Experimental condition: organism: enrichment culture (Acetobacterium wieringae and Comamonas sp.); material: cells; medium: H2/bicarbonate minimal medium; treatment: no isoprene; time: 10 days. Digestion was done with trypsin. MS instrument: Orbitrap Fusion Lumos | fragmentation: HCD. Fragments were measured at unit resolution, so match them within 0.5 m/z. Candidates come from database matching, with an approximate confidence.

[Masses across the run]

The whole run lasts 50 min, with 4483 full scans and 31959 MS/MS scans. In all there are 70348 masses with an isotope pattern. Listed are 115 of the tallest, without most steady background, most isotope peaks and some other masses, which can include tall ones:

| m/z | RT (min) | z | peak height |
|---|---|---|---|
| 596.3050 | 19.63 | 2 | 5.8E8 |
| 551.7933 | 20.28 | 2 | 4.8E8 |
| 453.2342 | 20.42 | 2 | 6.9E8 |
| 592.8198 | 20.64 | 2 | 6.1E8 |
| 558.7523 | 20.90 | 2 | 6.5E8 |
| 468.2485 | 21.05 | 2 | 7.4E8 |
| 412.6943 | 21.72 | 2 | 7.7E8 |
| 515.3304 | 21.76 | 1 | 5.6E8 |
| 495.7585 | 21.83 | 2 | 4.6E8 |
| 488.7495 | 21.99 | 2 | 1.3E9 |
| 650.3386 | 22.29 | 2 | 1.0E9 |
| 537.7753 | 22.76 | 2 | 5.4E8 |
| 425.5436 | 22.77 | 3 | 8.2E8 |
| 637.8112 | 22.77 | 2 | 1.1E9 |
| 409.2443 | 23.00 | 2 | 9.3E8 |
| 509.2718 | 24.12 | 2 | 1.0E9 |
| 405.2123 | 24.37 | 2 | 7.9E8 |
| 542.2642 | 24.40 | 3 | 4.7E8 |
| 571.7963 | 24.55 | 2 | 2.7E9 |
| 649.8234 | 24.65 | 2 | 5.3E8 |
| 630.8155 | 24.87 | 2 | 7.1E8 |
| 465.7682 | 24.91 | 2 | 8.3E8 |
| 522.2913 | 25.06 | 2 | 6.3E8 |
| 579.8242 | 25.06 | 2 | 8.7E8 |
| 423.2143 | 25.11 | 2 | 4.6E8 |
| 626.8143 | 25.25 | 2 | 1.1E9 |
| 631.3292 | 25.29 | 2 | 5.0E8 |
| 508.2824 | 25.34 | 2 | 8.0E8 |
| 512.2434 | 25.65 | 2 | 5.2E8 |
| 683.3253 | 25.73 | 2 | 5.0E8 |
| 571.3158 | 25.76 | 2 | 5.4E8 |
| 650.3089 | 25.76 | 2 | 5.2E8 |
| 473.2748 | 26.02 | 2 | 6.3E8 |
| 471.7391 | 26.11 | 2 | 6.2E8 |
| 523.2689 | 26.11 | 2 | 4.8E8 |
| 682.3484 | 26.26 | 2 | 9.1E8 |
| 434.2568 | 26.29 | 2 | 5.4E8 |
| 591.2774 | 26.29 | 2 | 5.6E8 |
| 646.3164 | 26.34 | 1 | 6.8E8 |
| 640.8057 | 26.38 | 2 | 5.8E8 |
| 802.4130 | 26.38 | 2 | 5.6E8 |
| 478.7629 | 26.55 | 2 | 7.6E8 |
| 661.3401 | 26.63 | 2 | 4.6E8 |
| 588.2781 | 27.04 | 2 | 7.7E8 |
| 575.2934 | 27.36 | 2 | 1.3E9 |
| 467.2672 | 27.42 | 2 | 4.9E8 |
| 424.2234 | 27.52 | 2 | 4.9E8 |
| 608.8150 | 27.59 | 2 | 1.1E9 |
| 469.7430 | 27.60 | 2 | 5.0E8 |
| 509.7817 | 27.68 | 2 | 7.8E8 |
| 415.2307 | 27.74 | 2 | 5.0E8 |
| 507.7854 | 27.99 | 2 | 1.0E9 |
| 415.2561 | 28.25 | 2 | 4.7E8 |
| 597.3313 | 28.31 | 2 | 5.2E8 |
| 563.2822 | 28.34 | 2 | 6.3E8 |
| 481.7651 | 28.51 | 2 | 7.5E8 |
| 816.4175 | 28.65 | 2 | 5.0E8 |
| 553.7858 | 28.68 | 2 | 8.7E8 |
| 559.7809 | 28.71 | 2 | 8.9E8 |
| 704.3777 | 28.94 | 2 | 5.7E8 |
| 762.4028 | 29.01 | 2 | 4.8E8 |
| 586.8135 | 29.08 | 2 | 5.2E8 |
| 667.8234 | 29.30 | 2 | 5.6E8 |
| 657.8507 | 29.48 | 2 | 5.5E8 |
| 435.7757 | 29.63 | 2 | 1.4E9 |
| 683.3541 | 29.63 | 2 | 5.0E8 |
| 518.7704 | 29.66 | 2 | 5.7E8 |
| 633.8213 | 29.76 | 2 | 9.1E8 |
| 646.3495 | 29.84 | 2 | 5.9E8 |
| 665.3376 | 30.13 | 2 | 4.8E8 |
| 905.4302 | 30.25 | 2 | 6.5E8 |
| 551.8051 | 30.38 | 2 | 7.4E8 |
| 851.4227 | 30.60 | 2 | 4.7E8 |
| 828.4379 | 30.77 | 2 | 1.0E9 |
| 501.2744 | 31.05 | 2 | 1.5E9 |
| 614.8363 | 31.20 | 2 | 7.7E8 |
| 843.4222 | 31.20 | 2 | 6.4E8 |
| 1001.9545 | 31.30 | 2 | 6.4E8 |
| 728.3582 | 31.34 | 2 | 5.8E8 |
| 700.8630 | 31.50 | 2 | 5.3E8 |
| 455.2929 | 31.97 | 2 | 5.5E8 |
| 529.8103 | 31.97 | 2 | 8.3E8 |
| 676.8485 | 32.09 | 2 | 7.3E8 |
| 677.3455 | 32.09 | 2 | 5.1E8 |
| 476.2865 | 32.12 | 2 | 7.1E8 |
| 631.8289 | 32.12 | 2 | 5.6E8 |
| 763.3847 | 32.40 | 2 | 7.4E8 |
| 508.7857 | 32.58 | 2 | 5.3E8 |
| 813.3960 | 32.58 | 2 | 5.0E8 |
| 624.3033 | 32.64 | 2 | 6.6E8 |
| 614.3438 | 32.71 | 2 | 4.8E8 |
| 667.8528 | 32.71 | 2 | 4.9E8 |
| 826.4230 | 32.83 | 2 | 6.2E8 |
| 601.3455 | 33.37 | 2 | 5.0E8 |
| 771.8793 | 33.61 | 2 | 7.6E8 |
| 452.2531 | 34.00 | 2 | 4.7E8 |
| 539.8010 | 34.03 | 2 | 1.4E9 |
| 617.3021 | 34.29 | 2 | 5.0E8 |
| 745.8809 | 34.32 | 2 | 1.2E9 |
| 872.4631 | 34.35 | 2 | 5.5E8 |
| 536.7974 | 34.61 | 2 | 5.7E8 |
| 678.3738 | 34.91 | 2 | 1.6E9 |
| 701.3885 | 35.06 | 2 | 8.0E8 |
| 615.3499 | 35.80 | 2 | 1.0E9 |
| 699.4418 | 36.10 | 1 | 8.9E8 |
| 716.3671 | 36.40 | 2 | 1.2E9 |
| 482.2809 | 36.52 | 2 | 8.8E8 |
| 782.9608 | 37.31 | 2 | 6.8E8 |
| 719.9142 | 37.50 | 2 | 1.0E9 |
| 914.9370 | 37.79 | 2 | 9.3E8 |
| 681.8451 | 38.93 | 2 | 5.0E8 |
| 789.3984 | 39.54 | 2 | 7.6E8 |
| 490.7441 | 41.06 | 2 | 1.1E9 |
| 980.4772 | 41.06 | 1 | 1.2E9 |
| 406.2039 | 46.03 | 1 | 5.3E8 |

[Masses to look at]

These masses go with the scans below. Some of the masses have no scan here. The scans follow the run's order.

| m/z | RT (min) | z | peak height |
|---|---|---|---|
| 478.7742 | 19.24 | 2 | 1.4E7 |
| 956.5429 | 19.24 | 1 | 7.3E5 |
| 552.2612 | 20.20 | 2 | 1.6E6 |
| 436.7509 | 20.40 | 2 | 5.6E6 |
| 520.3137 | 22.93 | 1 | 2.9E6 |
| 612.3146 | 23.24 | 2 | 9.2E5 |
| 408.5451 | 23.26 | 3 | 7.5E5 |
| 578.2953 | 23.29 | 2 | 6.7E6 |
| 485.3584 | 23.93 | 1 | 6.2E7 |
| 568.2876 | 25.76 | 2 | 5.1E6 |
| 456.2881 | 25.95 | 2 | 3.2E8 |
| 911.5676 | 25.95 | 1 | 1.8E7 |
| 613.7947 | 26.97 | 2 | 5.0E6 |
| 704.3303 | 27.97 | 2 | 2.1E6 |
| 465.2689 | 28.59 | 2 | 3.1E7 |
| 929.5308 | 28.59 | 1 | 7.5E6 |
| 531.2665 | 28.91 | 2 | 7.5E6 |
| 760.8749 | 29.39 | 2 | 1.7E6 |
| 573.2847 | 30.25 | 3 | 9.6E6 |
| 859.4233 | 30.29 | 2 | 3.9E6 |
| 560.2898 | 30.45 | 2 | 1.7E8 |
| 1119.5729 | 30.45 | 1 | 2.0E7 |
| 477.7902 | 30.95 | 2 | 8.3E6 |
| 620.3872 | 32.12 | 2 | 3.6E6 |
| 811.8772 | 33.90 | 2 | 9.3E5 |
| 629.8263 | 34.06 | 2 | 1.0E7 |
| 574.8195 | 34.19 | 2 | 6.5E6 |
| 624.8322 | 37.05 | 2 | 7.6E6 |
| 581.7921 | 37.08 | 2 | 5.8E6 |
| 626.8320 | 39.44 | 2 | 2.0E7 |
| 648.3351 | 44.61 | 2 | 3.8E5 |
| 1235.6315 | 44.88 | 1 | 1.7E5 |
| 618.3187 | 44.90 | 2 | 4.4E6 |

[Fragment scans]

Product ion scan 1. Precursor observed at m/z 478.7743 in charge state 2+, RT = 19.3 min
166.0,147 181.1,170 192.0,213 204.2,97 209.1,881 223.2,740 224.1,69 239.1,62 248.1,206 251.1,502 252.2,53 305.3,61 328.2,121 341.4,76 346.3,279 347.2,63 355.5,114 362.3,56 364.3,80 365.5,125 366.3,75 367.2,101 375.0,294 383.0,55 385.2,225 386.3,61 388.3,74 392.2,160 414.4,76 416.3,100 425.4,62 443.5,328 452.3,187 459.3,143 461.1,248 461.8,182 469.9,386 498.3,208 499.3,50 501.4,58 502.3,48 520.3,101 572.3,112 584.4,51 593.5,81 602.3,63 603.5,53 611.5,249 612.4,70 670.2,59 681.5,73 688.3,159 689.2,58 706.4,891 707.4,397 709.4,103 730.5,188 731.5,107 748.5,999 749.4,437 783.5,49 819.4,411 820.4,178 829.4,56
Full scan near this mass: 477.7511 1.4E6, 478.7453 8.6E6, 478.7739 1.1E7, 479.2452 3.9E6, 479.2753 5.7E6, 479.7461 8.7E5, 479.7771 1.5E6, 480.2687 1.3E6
Sequence: AHHILHTK
Probability correct: 99%
Runners-up: n/a
Identified fragments:
- a2, 181.1
- b2, 209.1
- y2, 248.1
- b3-18, 328.2
- b3, 346.3
- y3-18, 367.2
- y6^2+, 375.0
- y3, 385.2
- y3 M+1, 386.3
- y7^2+, 443.5
- b4, 459.3
- precursor-18^2+, 469.9
- y4, 498.3
- y4 M+1, 499.3
- b5, 572.3
- y5, 611.5
- y5 M+1, 612.4
- a6, 681.5
- b6, 709.4
- y6-18, 730.5
- y6, 748.5
- y6 M+1, 749.4

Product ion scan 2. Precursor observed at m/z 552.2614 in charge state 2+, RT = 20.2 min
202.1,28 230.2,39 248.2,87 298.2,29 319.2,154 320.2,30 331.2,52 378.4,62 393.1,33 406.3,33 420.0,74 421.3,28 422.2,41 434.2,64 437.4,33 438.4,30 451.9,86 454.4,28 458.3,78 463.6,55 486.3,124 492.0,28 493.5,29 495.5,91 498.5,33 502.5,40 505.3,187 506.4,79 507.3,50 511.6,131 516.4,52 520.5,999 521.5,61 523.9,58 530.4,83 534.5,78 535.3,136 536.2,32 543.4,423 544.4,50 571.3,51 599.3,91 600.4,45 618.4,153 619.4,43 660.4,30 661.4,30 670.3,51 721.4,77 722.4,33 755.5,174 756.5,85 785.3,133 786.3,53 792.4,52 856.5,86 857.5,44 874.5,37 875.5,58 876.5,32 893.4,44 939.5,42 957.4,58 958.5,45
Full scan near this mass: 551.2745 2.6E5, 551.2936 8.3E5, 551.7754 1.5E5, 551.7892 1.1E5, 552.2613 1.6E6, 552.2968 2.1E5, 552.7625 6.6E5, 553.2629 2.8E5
Sequence: GGSM(+15.99)HIADATK
Probability correct: 99%
Runners-up: n/a
Identified fragments:
- b3, 202.1
- y2-18, 230.2
- y2, 248.2
- y3, 319.2
- b4-18, 331.2
- y4, 434.2
- y8^2+, 451.9
- b5 or y9-18^2+, 486.3
- y9^2+, 495.5
- y5, 505.3
- y5 M+1, 506.4
- precursor-18^2+, 543.4
- a6, 571.3
- b6, 599.3
- y6, 618.4
- y6 M+1, 619.4
- b7, 670.3
- y7, 755.5
- y7 M+1, 756.5
- b8, 785.3
- b8 M+1, 786.3
- b9, 856.5
- b9 M+1, 857.5
- b10-18, 939.5
- b10, 957.4
- b10 M+1, 958.5

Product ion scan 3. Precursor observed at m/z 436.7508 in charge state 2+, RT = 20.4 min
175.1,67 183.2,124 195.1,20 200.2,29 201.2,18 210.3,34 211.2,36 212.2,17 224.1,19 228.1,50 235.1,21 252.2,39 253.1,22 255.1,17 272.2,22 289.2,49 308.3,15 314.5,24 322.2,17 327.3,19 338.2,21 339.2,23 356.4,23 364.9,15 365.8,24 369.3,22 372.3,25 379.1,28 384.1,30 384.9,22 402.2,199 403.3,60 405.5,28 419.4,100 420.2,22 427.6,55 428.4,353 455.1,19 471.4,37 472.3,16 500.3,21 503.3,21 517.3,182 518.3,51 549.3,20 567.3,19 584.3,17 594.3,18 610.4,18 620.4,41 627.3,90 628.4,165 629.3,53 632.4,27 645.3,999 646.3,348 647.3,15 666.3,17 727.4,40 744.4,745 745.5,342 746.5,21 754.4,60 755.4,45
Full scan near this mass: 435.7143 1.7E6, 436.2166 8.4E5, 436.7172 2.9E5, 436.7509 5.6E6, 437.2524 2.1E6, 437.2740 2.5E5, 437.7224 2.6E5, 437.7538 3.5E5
Sequence: KVQDLNR
Probability correct: 99%
Runners-up: n/a
Identified fragments:
- y1, 175.1
- a2, 200.2
- b2-17, 211.2
- b2, 228.1
- y2-17, 272.2
- y2, 289.2
- b3-18, 338.2
- b3-17, 339.2
- y3, 402.2
- y3 M+1, 403.3
- b4, 471.4
- b4 M+1, 472.3
- y4-17, 500.3
- y4, 517.3
- y4 M+1, 518.3
- y5-18, 627.3
- y5-17, 628.4
- y5-17 M+1, 629.3
- y5, 645.3
- y5 M+1, 646.3
- y6-17, 727.4
- y6, 744.4
- y6 M+1, 745.5

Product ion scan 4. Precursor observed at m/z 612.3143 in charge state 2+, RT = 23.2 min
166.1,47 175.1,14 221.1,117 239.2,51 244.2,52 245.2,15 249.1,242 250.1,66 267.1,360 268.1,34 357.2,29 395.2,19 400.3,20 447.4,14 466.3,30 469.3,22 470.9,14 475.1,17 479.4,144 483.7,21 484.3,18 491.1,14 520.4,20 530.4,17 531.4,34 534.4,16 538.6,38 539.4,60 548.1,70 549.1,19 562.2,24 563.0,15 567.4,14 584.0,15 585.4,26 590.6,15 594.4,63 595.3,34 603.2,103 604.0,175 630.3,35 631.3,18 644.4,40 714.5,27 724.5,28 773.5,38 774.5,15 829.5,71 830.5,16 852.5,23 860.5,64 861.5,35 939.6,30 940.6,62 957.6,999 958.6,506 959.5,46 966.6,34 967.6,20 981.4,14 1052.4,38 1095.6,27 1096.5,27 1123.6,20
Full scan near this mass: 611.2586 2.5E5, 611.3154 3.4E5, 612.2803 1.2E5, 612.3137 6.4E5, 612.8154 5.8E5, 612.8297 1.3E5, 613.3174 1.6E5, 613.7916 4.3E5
Sequence: EHPSELMRPK
Probability correct: 99%
Runners-up: n/a
Identified fragments:
- a2, 239.2
- y2, 244.2
- b2-18, 249.1
- b2, 267.1
- y3, 400.3
- y8^2+, 479.4
- y4, 531.4
- b5-18, 562.2
- precursor-18^2+, 603.2
- y5, 644.4
- y6, 773.5
- y6 M+1, 774.5
- y7, 860.5
- y7 M+1, 861.5
- y8-18, 939.6
- y8-17, 940.6
- y8, 957.6
- y8 M+1, 958.6

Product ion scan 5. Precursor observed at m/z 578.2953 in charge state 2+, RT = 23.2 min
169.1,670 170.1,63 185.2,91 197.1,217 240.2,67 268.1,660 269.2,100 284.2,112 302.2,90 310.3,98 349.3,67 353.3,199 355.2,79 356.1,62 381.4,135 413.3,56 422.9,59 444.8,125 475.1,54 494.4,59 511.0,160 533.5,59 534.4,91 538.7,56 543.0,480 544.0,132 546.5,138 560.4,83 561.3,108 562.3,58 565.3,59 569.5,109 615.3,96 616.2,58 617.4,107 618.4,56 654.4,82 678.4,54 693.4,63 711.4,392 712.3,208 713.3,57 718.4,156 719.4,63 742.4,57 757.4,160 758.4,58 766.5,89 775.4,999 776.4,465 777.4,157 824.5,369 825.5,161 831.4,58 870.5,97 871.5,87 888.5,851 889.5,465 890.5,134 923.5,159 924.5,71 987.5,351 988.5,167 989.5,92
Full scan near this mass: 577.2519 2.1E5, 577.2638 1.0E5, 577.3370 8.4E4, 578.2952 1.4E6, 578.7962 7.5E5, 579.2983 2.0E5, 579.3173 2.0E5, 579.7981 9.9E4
Sequence: APVIGTGM(+15.99)EHK
Probability correct: 99%
Runners-up: n/a
Identified fragments:
- b2, 169.1
- a3, 240.2
- b3, 268.1
- y2, 284.2
- a4, 353.3
- b4, 381.4
- y3, 413.3
- y8^2+, 444.8
- y9^2+, 494.4
- y10^2+, 543.0
- y4, 560.4
- precursor-18^2+, 569.5
- y5, 617.4
- y5 M+1, 618.4
- y6, 718.4
- y6 M+1, 719.4
- y7-18, 757.4
- y7, 775.4
- y7 M+1, 776.4
- y8-18, 870.5
- y8, 888.5
- y8 M+1, 889.5
- y9, 987.5
- y9 M+1, 988.5

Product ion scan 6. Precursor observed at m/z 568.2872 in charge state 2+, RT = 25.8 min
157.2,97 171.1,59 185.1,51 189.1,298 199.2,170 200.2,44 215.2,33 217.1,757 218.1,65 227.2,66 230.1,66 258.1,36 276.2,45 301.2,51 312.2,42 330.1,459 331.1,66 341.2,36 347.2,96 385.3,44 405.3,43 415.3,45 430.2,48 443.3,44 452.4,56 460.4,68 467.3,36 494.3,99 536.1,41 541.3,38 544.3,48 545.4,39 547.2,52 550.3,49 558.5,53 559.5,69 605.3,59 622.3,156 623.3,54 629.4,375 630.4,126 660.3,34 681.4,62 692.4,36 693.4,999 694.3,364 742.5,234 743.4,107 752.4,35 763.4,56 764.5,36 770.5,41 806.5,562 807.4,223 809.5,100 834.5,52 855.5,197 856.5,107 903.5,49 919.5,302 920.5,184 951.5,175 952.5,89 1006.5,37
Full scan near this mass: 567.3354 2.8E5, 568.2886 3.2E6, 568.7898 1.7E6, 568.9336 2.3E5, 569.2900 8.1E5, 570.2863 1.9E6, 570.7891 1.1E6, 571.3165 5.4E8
Sequence: SELIAQM(+15.99)AEK
Probability correct: 99%
Runners-up: n/a
Identified fragments:
- a2, 189.1
- b2-18, 199.2
- b2, 217.1
- y2-18, 258.1
- y2, 276.2
- b3-18, 312.2
- b3, 330.1
- y3 or y6^2+, 347.2
- a4, 415.3
- b4, 443.3
- y8^2+, 460.4
- y4, 494.3
- y5-17, 605.3
- y5, 622.3
- y5 M+1, 623.3
- y6, 693.4
- y6 M+1, 694.3
- y7, 806.5
- y7 M+1, 807.4
- y8, 919.5
- y8 M+1, 920.5

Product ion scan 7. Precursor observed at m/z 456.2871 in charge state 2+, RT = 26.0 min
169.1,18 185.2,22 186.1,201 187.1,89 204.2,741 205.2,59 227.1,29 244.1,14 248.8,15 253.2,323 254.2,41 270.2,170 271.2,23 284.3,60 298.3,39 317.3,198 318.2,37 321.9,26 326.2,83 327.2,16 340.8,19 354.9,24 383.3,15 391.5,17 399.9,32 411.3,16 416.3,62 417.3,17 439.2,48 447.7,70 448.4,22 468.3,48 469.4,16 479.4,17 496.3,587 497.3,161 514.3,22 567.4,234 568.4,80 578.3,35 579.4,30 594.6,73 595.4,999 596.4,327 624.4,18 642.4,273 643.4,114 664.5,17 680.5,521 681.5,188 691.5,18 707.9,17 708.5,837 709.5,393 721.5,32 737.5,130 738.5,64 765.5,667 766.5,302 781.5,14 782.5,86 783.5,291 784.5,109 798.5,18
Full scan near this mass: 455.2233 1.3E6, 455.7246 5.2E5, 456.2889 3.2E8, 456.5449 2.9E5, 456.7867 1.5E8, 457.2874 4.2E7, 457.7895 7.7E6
Sequence: LRPEVLGK
Probability correct: 98%
Runners-up: n/a
Identified fragments:
- y2-18, 186.1
- y2, 204.2
- b2-17, 253.2
- b2, 270.2
- y3, 317.3
- y6^2+, 321.9
- y7^2+, 399.9
- y4, 416.3
- y4 M+1, 417.3
- a4, 468.3
- b4, 496.3
- b4 M+1, 497.3
- a5, 567.4
- b5-17, 578.3
- b5, 595.4
- b5 M+1, 596.4
- y6, 642.4
- y6 M+1, 643.4
- b6, 708.5
- b6 M+1, 709.5
- a7, 737.5
- b7, 765.5
- b7 M+1, 766.5

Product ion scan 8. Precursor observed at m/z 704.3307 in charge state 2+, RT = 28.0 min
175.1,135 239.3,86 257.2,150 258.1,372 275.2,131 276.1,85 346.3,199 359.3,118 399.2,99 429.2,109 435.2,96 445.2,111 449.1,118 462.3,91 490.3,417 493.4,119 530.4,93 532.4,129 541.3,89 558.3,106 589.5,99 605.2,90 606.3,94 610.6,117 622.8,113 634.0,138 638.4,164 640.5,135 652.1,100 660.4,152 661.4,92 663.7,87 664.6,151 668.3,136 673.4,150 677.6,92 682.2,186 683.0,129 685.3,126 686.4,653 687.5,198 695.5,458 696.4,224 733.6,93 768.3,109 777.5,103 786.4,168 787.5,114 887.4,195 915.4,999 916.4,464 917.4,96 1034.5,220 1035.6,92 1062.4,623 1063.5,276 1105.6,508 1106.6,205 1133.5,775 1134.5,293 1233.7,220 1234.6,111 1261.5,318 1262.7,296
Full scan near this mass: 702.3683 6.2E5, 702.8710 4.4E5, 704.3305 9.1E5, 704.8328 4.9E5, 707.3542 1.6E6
Sequence: SRDYYTEFAQK
Probability correct: 99%
Runners-up: n/a
Identified fragments:
- y2-18, 257.2
- y2, 275.2
- y3, 346.3
- b3, 359.3
- y4, 493.4
- b5-17, 668.3
- b5, 685.3
- precursor-18^2+, 695.5
- b6-18, 768.3
- b6, 786.4
- a7, 887.4
- b7, 915.4
- b7 M+1, 916.4
- a8, 1034.5
- b8, 1062.4
- b8 M+1, 1063.5
- b9, 1133.5
- b9 M+1, 1134.5
- b10, 1261.5
- b10 M+1, 1262.7

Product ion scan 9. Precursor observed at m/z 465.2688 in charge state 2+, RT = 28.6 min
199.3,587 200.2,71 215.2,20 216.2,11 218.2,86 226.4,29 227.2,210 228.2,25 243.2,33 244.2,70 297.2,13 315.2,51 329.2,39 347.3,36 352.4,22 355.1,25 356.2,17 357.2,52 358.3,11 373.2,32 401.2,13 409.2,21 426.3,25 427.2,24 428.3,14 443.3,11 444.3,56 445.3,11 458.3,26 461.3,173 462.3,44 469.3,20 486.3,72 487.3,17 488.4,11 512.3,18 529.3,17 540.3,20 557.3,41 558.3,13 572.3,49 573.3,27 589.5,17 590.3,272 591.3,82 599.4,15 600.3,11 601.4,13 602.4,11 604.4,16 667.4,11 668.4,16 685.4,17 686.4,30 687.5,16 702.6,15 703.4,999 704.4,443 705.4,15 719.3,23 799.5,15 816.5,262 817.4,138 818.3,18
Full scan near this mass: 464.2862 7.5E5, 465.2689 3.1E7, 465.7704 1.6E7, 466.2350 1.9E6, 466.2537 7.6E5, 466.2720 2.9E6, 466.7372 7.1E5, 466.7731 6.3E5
Sequence: LLLENEAK
Probability correct: 99%
Runners-up: n/a
Identified fragments:
- a2, 199.3
- y2, 218.2
- b2, 227.2
- y3-18, 329.2
- y3, 347.3
- y6^2+, 352.4
- y4-17, 444.3
- y4-17 M+1, 445.3
- y4, 461.3
- y4 M+1, 462.3
- y5-18, 572.3
- y5, 590.3
- y5 M+1, 591.3
- y6-17, 686.4
- y6-17 M+1, 687.5
- y6, 703.4
- y6 M+1, 704.4
- y7, 816.5
- y7 M+1, 817.4

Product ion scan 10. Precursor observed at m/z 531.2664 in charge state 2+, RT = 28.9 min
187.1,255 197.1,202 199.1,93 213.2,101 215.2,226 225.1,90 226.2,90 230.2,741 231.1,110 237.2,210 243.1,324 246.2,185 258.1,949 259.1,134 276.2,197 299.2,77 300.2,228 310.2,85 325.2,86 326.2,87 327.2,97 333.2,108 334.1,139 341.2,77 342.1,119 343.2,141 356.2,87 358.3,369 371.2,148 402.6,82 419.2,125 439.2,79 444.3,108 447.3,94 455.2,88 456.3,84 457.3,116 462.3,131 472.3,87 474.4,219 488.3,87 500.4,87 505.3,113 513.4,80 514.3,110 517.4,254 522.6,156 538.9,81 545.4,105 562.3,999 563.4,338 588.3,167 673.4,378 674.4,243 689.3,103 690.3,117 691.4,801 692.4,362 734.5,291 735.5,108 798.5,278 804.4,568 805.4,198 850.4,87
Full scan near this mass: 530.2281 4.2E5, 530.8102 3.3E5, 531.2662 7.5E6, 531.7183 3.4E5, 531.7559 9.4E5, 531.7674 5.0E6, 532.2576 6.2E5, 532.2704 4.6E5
Sequence: not identified

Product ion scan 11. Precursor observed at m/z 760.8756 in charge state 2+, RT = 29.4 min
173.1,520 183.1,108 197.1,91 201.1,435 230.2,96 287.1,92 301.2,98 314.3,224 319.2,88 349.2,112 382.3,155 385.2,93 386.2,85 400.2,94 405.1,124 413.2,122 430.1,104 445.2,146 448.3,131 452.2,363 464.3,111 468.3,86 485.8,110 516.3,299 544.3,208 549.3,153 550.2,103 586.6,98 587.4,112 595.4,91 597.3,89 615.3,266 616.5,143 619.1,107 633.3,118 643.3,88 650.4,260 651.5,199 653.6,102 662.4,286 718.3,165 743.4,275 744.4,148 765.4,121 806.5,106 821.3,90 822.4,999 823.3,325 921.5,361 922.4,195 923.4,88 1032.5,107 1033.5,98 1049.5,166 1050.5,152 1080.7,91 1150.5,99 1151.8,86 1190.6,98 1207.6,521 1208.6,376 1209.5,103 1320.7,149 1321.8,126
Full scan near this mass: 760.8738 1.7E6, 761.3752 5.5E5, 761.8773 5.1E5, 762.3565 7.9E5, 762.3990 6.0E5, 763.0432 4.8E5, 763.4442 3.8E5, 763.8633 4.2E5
Sequence: SILGTQVGDTTEDGK
Probability correct: 99%
Runners-up: n/a
Identified fragments:
- a2, 173.1
- b2-18, 183.1
- b2, 201.1
- y3-18, 301.2
- b3, 314.3
- y3, 319.2
- y4, 448.3
- y9-18^2+, 452.2
- y5, 549.3
- y6-17, 633.3
- y6, 650.4
- y7, 765.4
- y8, 822.4
- y8 M+1, 823.3
- y9, 921.5
- y9 M+1, 922.4
- y10-17, 1032.5
- y10, 1049.5
- y11, 1150.5
- y12-17, 1190.6
- y12, 1207.6
- y12 M+1, 1208.6
- y13, 1320.7
- y13 M+1, 1321.8

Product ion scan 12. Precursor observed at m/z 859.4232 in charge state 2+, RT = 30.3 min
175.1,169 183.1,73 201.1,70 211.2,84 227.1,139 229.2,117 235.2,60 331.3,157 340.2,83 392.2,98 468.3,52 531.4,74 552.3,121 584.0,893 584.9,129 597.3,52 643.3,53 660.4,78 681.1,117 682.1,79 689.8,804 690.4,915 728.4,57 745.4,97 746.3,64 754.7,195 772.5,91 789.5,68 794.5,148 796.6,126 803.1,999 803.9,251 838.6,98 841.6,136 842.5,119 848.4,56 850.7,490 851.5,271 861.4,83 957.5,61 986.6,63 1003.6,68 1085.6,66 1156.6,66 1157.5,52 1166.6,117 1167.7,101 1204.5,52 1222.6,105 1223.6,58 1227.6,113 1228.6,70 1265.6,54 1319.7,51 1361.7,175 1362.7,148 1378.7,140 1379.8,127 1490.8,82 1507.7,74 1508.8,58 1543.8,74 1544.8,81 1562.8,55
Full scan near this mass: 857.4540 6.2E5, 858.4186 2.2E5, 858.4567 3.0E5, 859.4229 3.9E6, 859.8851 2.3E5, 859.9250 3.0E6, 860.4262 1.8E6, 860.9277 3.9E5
Sequence: IPEPDYTIEEAERR
Probability correct: 99%
Runners-up: n/a
Identified fragments:
- y1, 175.1
- a2, 183.1
- b2, 211.2
- y2, 331.3
- b3, 340.2
- y4, 531.4
- b5, 552.3
- y9^2+, 584.0
- y5-17, 643.3
- y5, 660.4
- y11^2+, 689.8
- y12-18^2+, 745.4
- b13^2+ or y6-17, 772.5
- y6, 789.5
- y13^2+, 803.1
- precursor-18^2+, 850.7
- y8-17, 986.6
- y8, 1003.6
- y9, 1166.6
- y9 M+1, 1167.7
- y11-17, 1361.7
- y11-17 M+1, 1362.7
- y11, 1378.7
- y11 M+1, 1379.8
- y12-17, 1490.8
- y12, 1507.7
- y12 M+1, 1508.8
- b13, 1543.8
- b13 M+1, 1544.8

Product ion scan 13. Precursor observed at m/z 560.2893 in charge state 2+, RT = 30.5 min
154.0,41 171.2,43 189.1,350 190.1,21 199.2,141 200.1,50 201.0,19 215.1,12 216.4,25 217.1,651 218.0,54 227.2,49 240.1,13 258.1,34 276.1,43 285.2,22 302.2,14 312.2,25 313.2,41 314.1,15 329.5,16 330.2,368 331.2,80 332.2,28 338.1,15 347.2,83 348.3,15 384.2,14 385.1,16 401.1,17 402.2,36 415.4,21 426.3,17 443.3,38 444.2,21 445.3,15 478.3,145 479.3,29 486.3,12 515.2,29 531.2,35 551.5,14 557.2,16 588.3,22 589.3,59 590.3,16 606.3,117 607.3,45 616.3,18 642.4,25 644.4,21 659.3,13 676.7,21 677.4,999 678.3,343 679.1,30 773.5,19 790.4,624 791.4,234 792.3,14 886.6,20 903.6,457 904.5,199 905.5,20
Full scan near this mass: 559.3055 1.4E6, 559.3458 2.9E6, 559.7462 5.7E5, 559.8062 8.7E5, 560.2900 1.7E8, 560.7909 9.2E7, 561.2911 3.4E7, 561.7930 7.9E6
Against scan 6, the neutral mass is about 16.00 Da lighter. Recurring here: that scan's b2, b3, b4 and y2. Shifted by that mass: scan 6's y4 to 478.3, y5 to 606.3, y6 to 677.4, y7 to 790.4, y8 to 903.6.
Sequence: SELIAQMAEK
Probability correct: 99%
Runners-up: n/a
Identified fragments:
- a2, 189.1
- b2-18, 199.2
- b2, 217.1
- y2-18, 258.1
- y2, 276.1
- b3-18, 312.2
- b3, 330.2
- y3, 347.2
- a4, 415.4
- b4, 443.3
- y4, 478.3
- y4 M+1, 479.3
- y5-18, 588.3
- y5-17, 589.3
- y5-17 M+1, 590.3
- y5, 606.3
- y5 M+1, 607.3
- b6, 642.4
- y6, 677.4
- y6 M+1, 678.3
- y7, 790.4
- y7 M+1, 791.4
- y8, 903.6
- y8 M+1, 904.5

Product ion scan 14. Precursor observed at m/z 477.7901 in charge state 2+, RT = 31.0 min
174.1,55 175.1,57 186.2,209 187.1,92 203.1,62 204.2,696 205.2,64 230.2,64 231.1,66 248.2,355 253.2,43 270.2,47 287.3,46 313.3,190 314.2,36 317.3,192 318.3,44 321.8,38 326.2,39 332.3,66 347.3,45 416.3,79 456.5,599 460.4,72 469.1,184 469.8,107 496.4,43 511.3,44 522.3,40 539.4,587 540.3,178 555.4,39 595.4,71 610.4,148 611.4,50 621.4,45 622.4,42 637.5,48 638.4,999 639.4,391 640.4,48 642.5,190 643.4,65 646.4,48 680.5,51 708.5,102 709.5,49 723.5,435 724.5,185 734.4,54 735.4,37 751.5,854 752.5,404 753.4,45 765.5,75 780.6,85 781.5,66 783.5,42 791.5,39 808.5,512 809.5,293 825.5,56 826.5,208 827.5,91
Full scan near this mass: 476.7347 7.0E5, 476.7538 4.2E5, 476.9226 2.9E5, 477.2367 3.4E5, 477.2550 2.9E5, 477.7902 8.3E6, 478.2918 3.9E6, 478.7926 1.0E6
Relative to scan 7, this peptide measures about 43.01 Da heavier. The peaks in common include scan 7's y2, y3, y4 and y6. Moved by the same mass: that scan's b2 to 313.3, b4 to 539.4, b5 to 638.4, b6 to 751.5, b7 to 808.5.
Sequence: (+43.01)-LRPEVLGK
Probability correct: 85%
Runners-up: something else - 15%
Identified fragments:
- y2-18, 186.2
- y2, 204.2
- b2, 313.3
- y3, 317.3
- y4, 416.3
- precursor-18^2+, 469.1
- a4, 511.3
- b4-17, 522.3
- b4, 539.4
- b4 M+1, 540.3
- a5, 610.4
- b5-17, 621.4
- b5, 638.4
- b5 M+1, 639.4
- y6, 642.5
- y6 M+1, 643.4
- b6-17, 734.4
- b6, 751.5
- b6 M+1, 752.5
- y7-18 or a7, 780.6
- b7-17, 791.5
- b7, 808.5
- b7 M+1, 809.5

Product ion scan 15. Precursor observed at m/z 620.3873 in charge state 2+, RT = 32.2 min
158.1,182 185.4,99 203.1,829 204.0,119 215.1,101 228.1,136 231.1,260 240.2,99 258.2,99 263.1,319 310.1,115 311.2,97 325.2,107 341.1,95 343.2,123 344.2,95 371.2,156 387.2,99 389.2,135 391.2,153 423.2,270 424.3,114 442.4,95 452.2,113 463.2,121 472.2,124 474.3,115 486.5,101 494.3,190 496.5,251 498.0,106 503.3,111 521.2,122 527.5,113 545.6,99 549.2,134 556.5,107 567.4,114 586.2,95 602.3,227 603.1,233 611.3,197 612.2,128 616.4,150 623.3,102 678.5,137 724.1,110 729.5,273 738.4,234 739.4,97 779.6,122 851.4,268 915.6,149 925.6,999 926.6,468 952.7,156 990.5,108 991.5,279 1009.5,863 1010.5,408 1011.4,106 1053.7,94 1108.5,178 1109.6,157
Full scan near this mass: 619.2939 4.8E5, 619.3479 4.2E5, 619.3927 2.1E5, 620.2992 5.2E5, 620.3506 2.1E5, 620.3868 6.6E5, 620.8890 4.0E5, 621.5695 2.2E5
Sequence: GEKPVILGSIVK
Probability correct: 60%
Runners-up: something else - 40%
Identified fragments:
- y2-18, 228.1
- b5-17, 494.3
- y5, 503.3
- y10^2+, 527.5
- precursor-18^2+, 611.3
- y6, 616.4
- y7, 729.5
- y9, 925.6
- y9 M+1, 926.6
- y10, 1053.7

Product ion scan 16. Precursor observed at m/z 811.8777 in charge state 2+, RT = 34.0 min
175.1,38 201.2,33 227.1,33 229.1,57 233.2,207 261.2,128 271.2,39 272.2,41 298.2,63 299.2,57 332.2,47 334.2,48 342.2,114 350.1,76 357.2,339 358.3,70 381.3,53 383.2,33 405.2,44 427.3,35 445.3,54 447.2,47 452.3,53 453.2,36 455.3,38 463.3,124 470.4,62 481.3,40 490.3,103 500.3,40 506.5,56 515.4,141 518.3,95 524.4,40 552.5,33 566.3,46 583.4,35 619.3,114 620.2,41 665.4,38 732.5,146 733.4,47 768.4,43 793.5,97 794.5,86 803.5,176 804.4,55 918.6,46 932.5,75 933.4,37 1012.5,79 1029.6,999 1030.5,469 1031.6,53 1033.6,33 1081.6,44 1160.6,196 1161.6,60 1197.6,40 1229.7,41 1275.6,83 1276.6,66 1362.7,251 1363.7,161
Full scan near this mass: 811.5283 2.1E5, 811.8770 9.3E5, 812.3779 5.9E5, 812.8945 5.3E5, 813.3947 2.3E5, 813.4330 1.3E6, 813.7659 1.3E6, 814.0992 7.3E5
Sequence: LFSDMPEAIENSNR
Probability correct: 99%
Runners-up: n/a
Identified fragments:
- y1, 175.1
- a2, 233.2
- b2, 261.2
- y2-18, 271.2
- y2-17, 272.2
- b4-18, 445.3
- b4, 463.3
- y4, 490.3
- y9^2+, 515.4
- a5, 566.3
- y5, 619.3
- y5 M+1, 620.2
- y6, 732.5
- y6 M+1, 733.4
- y7, 803.5
- y7 M+1, 804.4
- y8, 932.5
- y8 M+1, 933.4
- y9-17, 1012.5
- y9, 1029.6
- y9 M+1, 1030.5
- y10, 1160.6
- y10 M+1, 1161.6
- b11-18, 1229.7
- y11, 1275.6
- y11 M+1, 1276.6
- y12, 1362.7
- y12 M+1, 1363.7

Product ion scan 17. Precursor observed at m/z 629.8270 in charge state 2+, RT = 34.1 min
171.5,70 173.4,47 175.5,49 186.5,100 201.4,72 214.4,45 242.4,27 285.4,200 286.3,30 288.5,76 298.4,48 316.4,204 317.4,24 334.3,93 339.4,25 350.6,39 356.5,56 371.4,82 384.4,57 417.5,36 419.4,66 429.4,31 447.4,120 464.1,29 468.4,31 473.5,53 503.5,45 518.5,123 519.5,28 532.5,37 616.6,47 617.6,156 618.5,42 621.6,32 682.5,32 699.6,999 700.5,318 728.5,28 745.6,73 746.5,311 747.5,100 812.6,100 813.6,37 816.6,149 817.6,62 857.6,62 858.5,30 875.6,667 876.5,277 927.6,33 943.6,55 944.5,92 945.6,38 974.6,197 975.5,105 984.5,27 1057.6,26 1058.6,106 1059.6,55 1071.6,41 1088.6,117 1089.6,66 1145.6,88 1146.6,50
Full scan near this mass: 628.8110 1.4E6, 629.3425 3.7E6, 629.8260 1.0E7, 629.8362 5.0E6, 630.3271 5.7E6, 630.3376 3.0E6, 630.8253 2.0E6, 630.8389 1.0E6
Sequence: ISDMIPELQGR
Probability correct: 99%
Runners-up: n/a
Identified fragments:
- b2, 201.4
- b3-18, 298.4
- b3, 316.4
- a4, 419.4
- b4-18, 429.4
- b4, 447.4
- y4, 473.5
- a5, 532.5
- y6-17, 682.5
- y6, 699.6
- y6 M+1, 700.5
- y7, 812.6
- y7 M+1, 813.6
- y8, 943.6
- y9, 1058.6
- y9 M+1, 1059.6
- y10, 1145.6
- y10 M+1, 1146.6

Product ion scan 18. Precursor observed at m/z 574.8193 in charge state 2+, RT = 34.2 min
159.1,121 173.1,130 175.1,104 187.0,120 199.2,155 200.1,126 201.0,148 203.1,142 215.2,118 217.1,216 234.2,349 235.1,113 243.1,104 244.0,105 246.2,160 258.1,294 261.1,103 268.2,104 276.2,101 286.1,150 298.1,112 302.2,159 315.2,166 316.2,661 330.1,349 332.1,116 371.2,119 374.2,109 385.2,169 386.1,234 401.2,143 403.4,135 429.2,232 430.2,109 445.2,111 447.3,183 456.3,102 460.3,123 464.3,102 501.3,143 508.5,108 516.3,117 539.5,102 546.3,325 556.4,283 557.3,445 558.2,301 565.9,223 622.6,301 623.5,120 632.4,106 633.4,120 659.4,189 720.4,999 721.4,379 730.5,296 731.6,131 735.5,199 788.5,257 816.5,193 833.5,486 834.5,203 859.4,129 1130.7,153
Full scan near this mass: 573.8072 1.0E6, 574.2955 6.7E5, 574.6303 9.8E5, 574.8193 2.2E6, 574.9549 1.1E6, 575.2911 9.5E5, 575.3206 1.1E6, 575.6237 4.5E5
Sequence: SDIIFGIQQK
Probability correct: 80%
Runners-up: something else - 20%
Identified fragments:
- a2, 175.1
- b2, 203.1
- y2-17, 258.1
- b3-18, 298.1
- b3, 316.2
- y3-18, 385.2
- y3-17, 386.1
- a4, 401.2
- y3, 403.4
- b4, 429.2
- y4, 516.3
- precursor-18^2+, 565.9
- b6, 633.4
- y6, 720.4
- y6 M+1, 721.4
- y7, 833.5
- y7 M+1, 834.5

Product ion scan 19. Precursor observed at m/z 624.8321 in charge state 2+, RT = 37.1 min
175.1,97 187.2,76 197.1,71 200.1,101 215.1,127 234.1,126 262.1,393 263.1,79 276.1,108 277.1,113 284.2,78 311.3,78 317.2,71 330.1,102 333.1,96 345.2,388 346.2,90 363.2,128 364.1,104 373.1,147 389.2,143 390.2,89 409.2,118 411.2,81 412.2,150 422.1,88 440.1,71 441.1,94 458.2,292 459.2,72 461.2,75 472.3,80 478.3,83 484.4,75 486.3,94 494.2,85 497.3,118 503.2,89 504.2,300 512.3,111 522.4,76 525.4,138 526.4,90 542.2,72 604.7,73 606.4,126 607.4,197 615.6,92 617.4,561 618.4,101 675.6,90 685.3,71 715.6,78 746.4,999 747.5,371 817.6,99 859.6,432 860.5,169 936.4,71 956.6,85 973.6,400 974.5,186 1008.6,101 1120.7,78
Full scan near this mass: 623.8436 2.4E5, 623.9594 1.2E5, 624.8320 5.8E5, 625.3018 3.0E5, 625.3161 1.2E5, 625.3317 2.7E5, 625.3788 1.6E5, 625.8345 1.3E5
Sequence: GAFNIELDTLR
Probability correct: 99%
Runners-up: n/a
Identified fragments:
- y1, 175.1
- b3, 276.1
- b4-17, 373.1
- y3, 389.2
- b4, 390.2
- b5-17 or y4-18, 486.3
- b5, 503.2
- y4, 504.2
- y5, 617.4
- y5 M+1, 618.4
- y6, 746.4
- y6 M+1, 747.5
- y7, 859.6
- y8-17, 956.6
- y8, 973.6
- y8 M+1, 974.5
- y9, 1120.7

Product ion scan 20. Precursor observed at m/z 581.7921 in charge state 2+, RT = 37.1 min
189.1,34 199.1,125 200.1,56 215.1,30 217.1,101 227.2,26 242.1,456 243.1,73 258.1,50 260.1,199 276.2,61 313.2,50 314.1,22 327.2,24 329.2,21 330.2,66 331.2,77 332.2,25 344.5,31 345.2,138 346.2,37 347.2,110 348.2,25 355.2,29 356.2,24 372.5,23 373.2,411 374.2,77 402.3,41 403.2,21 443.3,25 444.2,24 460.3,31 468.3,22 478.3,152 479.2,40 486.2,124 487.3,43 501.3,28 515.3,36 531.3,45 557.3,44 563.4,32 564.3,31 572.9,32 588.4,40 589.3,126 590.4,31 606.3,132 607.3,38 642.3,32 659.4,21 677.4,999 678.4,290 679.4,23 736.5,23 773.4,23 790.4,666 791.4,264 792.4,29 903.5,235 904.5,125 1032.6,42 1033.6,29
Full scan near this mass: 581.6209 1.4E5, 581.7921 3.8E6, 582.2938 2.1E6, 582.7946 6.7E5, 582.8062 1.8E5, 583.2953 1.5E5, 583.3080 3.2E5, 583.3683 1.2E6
Relative to scan 13, this peptide measures about 43.01 Da heavier. Shared peaks include that scan's y2, y3, y4, y5, y6, y7 and y8. Moved by the same mass: scan 13's b2 to 260.1, b3 to 373.2, b4 to 486.2.
Sequence: (+43.01)-SELIAQMAEK
Probability correct: 85%
Runners-up: something else - 15%
Identified fragments:
- b2-18, 242.1
- y2-18, 258.1
- b2, 260.1
- y2, 276.2
- y3-18, 329.2
- a3, 345.2
- y3, 347.2
- b3-18, 355.2
- b3, 373.2
- b3 M+1, 374.2
- y4-18, 460.3
- b4-18, 468.3
- y4, 478.3
- y4 M+1, 479.2
- b4, 486.2
- b4 M+1, 487.3
- b5, 557.3
- y5-18, 588.4
- y5-17, 589.3
- y5-17 M+1, 590.4
- y5, 606.3
- y5 M+1, 607.3
- y6-18, 659.4
- y6, 677.4
- y6 M+1, 678.4
- y7-17, 773.4
- y7, 790.4
- y7 M+1, 791.4
- y8, 903.5
- y8 M+1, 904.5
- y9, 1032.6
- y9 M+1, 1033.6

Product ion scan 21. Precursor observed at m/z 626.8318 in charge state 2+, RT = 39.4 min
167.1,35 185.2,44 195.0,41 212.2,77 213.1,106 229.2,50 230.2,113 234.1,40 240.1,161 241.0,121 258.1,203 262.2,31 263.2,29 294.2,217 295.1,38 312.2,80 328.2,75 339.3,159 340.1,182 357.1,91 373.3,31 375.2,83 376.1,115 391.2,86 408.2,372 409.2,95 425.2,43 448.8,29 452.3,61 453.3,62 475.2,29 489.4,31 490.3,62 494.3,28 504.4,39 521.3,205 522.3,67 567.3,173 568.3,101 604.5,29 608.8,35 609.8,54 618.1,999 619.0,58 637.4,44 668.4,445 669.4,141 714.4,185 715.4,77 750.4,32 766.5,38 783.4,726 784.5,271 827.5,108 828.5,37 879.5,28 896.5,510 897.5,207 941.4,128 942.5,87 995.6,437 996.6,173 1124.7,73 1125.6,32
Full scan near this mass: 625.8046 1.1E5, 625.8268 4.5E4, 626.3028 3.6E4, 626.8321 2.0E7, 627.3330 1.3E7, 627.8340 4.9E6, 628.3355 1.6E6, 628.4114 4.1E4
Sequence: QEVLDFINFK
Probability correct: 99%
Runners-up: n/a
Identified fragments:
- a2, 230.2
- b2-18, 240.1
- b2, 258.1
- y2, 294.2
- b3-18, 339.3
- b3-17, 340.1
- b3, 357.1
- y3-17, 391.2
- y3, 408.2
- y3 M+1, 409.2
- y7^2+, 448.8
- b4-18, 452.3
- b4-17, 453.3
- y4-17, 504.4
- y4, 521.3
- y4 M+1, 522.3
- b5-18, 567.3
- precursor-18^2+, 618.1
- y5, 668.4
- y5 M+1, 669.4
- b6-18, 714.4
- y6-17, 766.5
- y6, 783.4
- y6 M+1, 784.5
- b7-18, 827.5
- y7-17, 879.5
- y7, 896.5
- y7 M+1, 897.5
- b8-18, 941.4
- y8, 995.6
- y8 M+1, 996.6
- y9, 1124.7
- y9 M+1, 1125.6

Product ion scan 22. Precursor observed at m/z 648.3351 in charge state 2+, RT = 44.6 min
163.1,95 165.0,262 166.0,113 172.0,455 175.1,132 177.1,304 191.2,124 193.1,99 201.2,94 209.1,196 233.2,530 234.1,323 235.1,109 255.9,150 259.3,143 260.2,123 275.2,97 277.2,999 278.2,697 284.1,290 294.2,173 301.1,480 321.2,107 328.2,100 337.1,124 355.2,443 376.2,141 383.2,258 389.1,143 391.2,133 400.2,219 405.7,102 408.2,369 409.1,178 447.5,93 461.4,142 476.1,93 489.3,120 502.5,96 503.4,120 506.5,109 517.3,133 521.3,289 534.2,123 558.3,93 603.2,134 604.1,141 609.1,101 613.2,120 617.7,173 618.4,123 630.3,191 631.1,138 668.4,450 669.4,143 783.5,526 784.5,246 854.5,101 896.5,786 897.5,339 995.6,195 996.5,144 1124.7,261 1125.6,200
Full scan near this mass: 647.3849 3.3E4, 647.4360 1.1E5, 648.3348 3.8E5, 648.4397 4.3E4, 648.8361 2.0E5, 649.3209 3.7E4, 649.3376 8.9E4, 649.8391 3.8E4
Compared with scan 21, this peptide measures about 43.01 Da heavier. Recurring here: that scan's y2, y3, y4, y5, y6, y7, y8 and y9. Moved by the same mass: scan 21's b2 to 301.1, b3 to 400.2.
Sequence: (+43.01)-QEVLDFINFK
Probability correct: 90%
Runners-up: n/a
Identified fragments:
- b1, 172.0
- b2-17, 284.1
- y2, 294.2
- b2, 301.1
- b3-17 or y6-18^2+, 383.2
- y3-17, 391.2
- b3, 400.2
- y3, 408.2
- y4, 521.3
- y5, 668.4
- y5 M+1, 669.4
- y6, 783.5
- y6 M+1, 784.5
- y7, 896.5
- y7 M+1, 897.5
- y8, 995.6
- y8 M+1, 996.5
- y9, 1124.7
- y9 M+1, 1125.6

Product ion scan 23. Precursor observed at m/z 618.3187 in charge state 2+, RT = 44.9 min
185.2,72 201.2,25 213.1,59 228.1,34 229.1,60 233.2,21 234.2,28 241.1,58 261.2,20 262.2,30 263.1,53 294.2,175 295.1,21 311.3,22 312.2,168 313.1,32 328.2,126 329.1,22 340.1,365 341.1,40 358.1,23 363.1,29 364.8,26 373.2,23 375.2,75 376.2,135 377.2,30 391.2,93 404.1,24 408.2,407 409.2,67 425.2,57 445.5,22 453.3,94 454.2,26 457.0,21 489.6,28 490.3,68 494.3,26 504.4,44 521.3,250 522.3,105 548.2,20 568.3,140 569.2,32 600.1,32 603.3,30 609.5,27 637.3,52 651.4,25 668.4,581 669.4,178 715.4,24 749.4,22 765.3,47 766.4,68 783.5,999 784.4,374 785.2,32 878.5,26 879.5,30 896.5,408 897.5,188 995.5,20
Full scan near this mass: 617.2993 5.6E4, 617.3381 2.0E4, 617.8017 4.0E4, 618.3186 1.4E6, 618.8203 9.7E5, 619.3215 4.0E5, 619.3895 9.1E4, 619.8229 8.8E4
Against scan 21, the neutral mass is about 17.03 Da lighter. Shared peaks include that scan's y2, y3, y4, y5, y6, y7 and y8. Moved by the same mass: that scan's b2 to 241.1, b3 to 340.1.
Sequence: (-17.03)-QEVLDFINFK
Probability correct: 99%
Runners-up: n/a
Identified fragments:
- a2, 213.1
- b2, 241.1
- y2, 294.2
- a3, 312.2
- b3, 340.1
- y3-17, 391.2
- y3, 408.2
- y3 M+1, 409.2
- a4, 425.2
- b4, 453.3
- b4 M+1, 454.2
- y4-17, 504.4
- y4, 521.3
- y4 M+1, 522.3
- b5, 568.3
- b5 M+1, 569.2
- y5-17, 651.4
- y5, 668.4
- y5 M+1, 669.4
- b6, 715.4
- y6-18, 765.3
- y6-17, 766.4
- y6, 783.5
- y6 M+1, 784.4
- y7-18, 878.5
- y7-17, 879.5
- y7, 896.5
- y7 M+1, 897.5
- y8, 995.5

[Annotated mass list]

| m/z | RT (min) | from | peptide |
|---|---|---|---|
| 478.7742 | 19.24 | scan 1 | AHHILHTK |
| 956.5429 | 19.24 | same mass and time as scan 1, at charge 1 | AHHILHTK |
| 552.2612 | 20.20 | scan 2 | GGSM(+15.99)HIADATK |
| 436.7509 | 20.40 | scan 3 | KVQDLNR |
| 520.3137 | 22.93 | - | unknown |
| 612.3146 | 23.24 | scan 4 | EHPSELMRPK |
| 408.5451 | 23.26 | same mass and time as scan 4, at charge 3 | EHPSELMRPK |
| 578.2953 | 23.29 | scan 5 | APVIGTGM(+15.99)EHK |
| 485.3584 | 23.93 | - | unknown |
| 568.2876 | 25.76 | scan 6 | SELIAQM(+15.99)AEK |
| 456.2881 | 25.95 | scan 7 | LRPEVLGK |
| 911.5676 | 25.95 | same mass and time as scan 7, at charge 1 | LRPEVLGK |
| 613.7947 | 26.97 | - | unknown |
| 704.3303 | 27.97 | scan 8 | SRDYYTEFAQK |
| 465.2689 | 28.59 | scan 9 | LLLENEAK |
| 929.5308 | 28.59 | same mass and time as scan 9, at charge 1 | LLLENEAK |
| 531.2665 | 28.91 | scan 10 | unknown |
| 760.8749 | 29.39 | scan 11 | SILGTQVGDTTEDGK |
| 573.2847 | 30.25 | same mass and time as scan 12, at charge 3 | IPEPDYTIEEAERR |
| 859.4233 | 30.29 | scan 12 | IPEPDYTIEEAERR |
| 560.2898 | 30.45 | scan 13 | SELIAQMAEK |
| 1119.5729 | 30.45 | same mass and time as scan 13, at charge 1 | SELIAQMAEK |
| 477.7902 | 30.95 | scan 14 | (+43.01)-LRPEVLGK |
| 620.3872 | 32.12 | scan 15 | GEKPVILGSIVK (uncertain) |
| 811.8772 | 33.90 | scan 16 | LFSDMPEAIENSNR |
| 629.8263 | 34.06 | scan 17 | ISDMIPELQGR |
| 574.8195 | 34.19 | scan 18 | SDIIFGIQQK (uncertain) |
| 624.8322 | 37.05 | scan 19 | GAFNIELDTLR |
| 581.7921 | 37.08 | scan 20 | (+43.01)-SELIAQMAEK |
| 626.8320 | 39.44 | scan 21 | QEVLDFINFK |
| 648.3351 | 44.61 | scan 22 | (+43.01)-QEVLDFINFK |
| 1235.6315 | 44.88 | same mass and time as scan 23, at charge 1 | (-17.03)-QEVLDFINFK |
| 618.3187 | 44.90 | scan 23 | (-17.03)-QEVLDFINFK |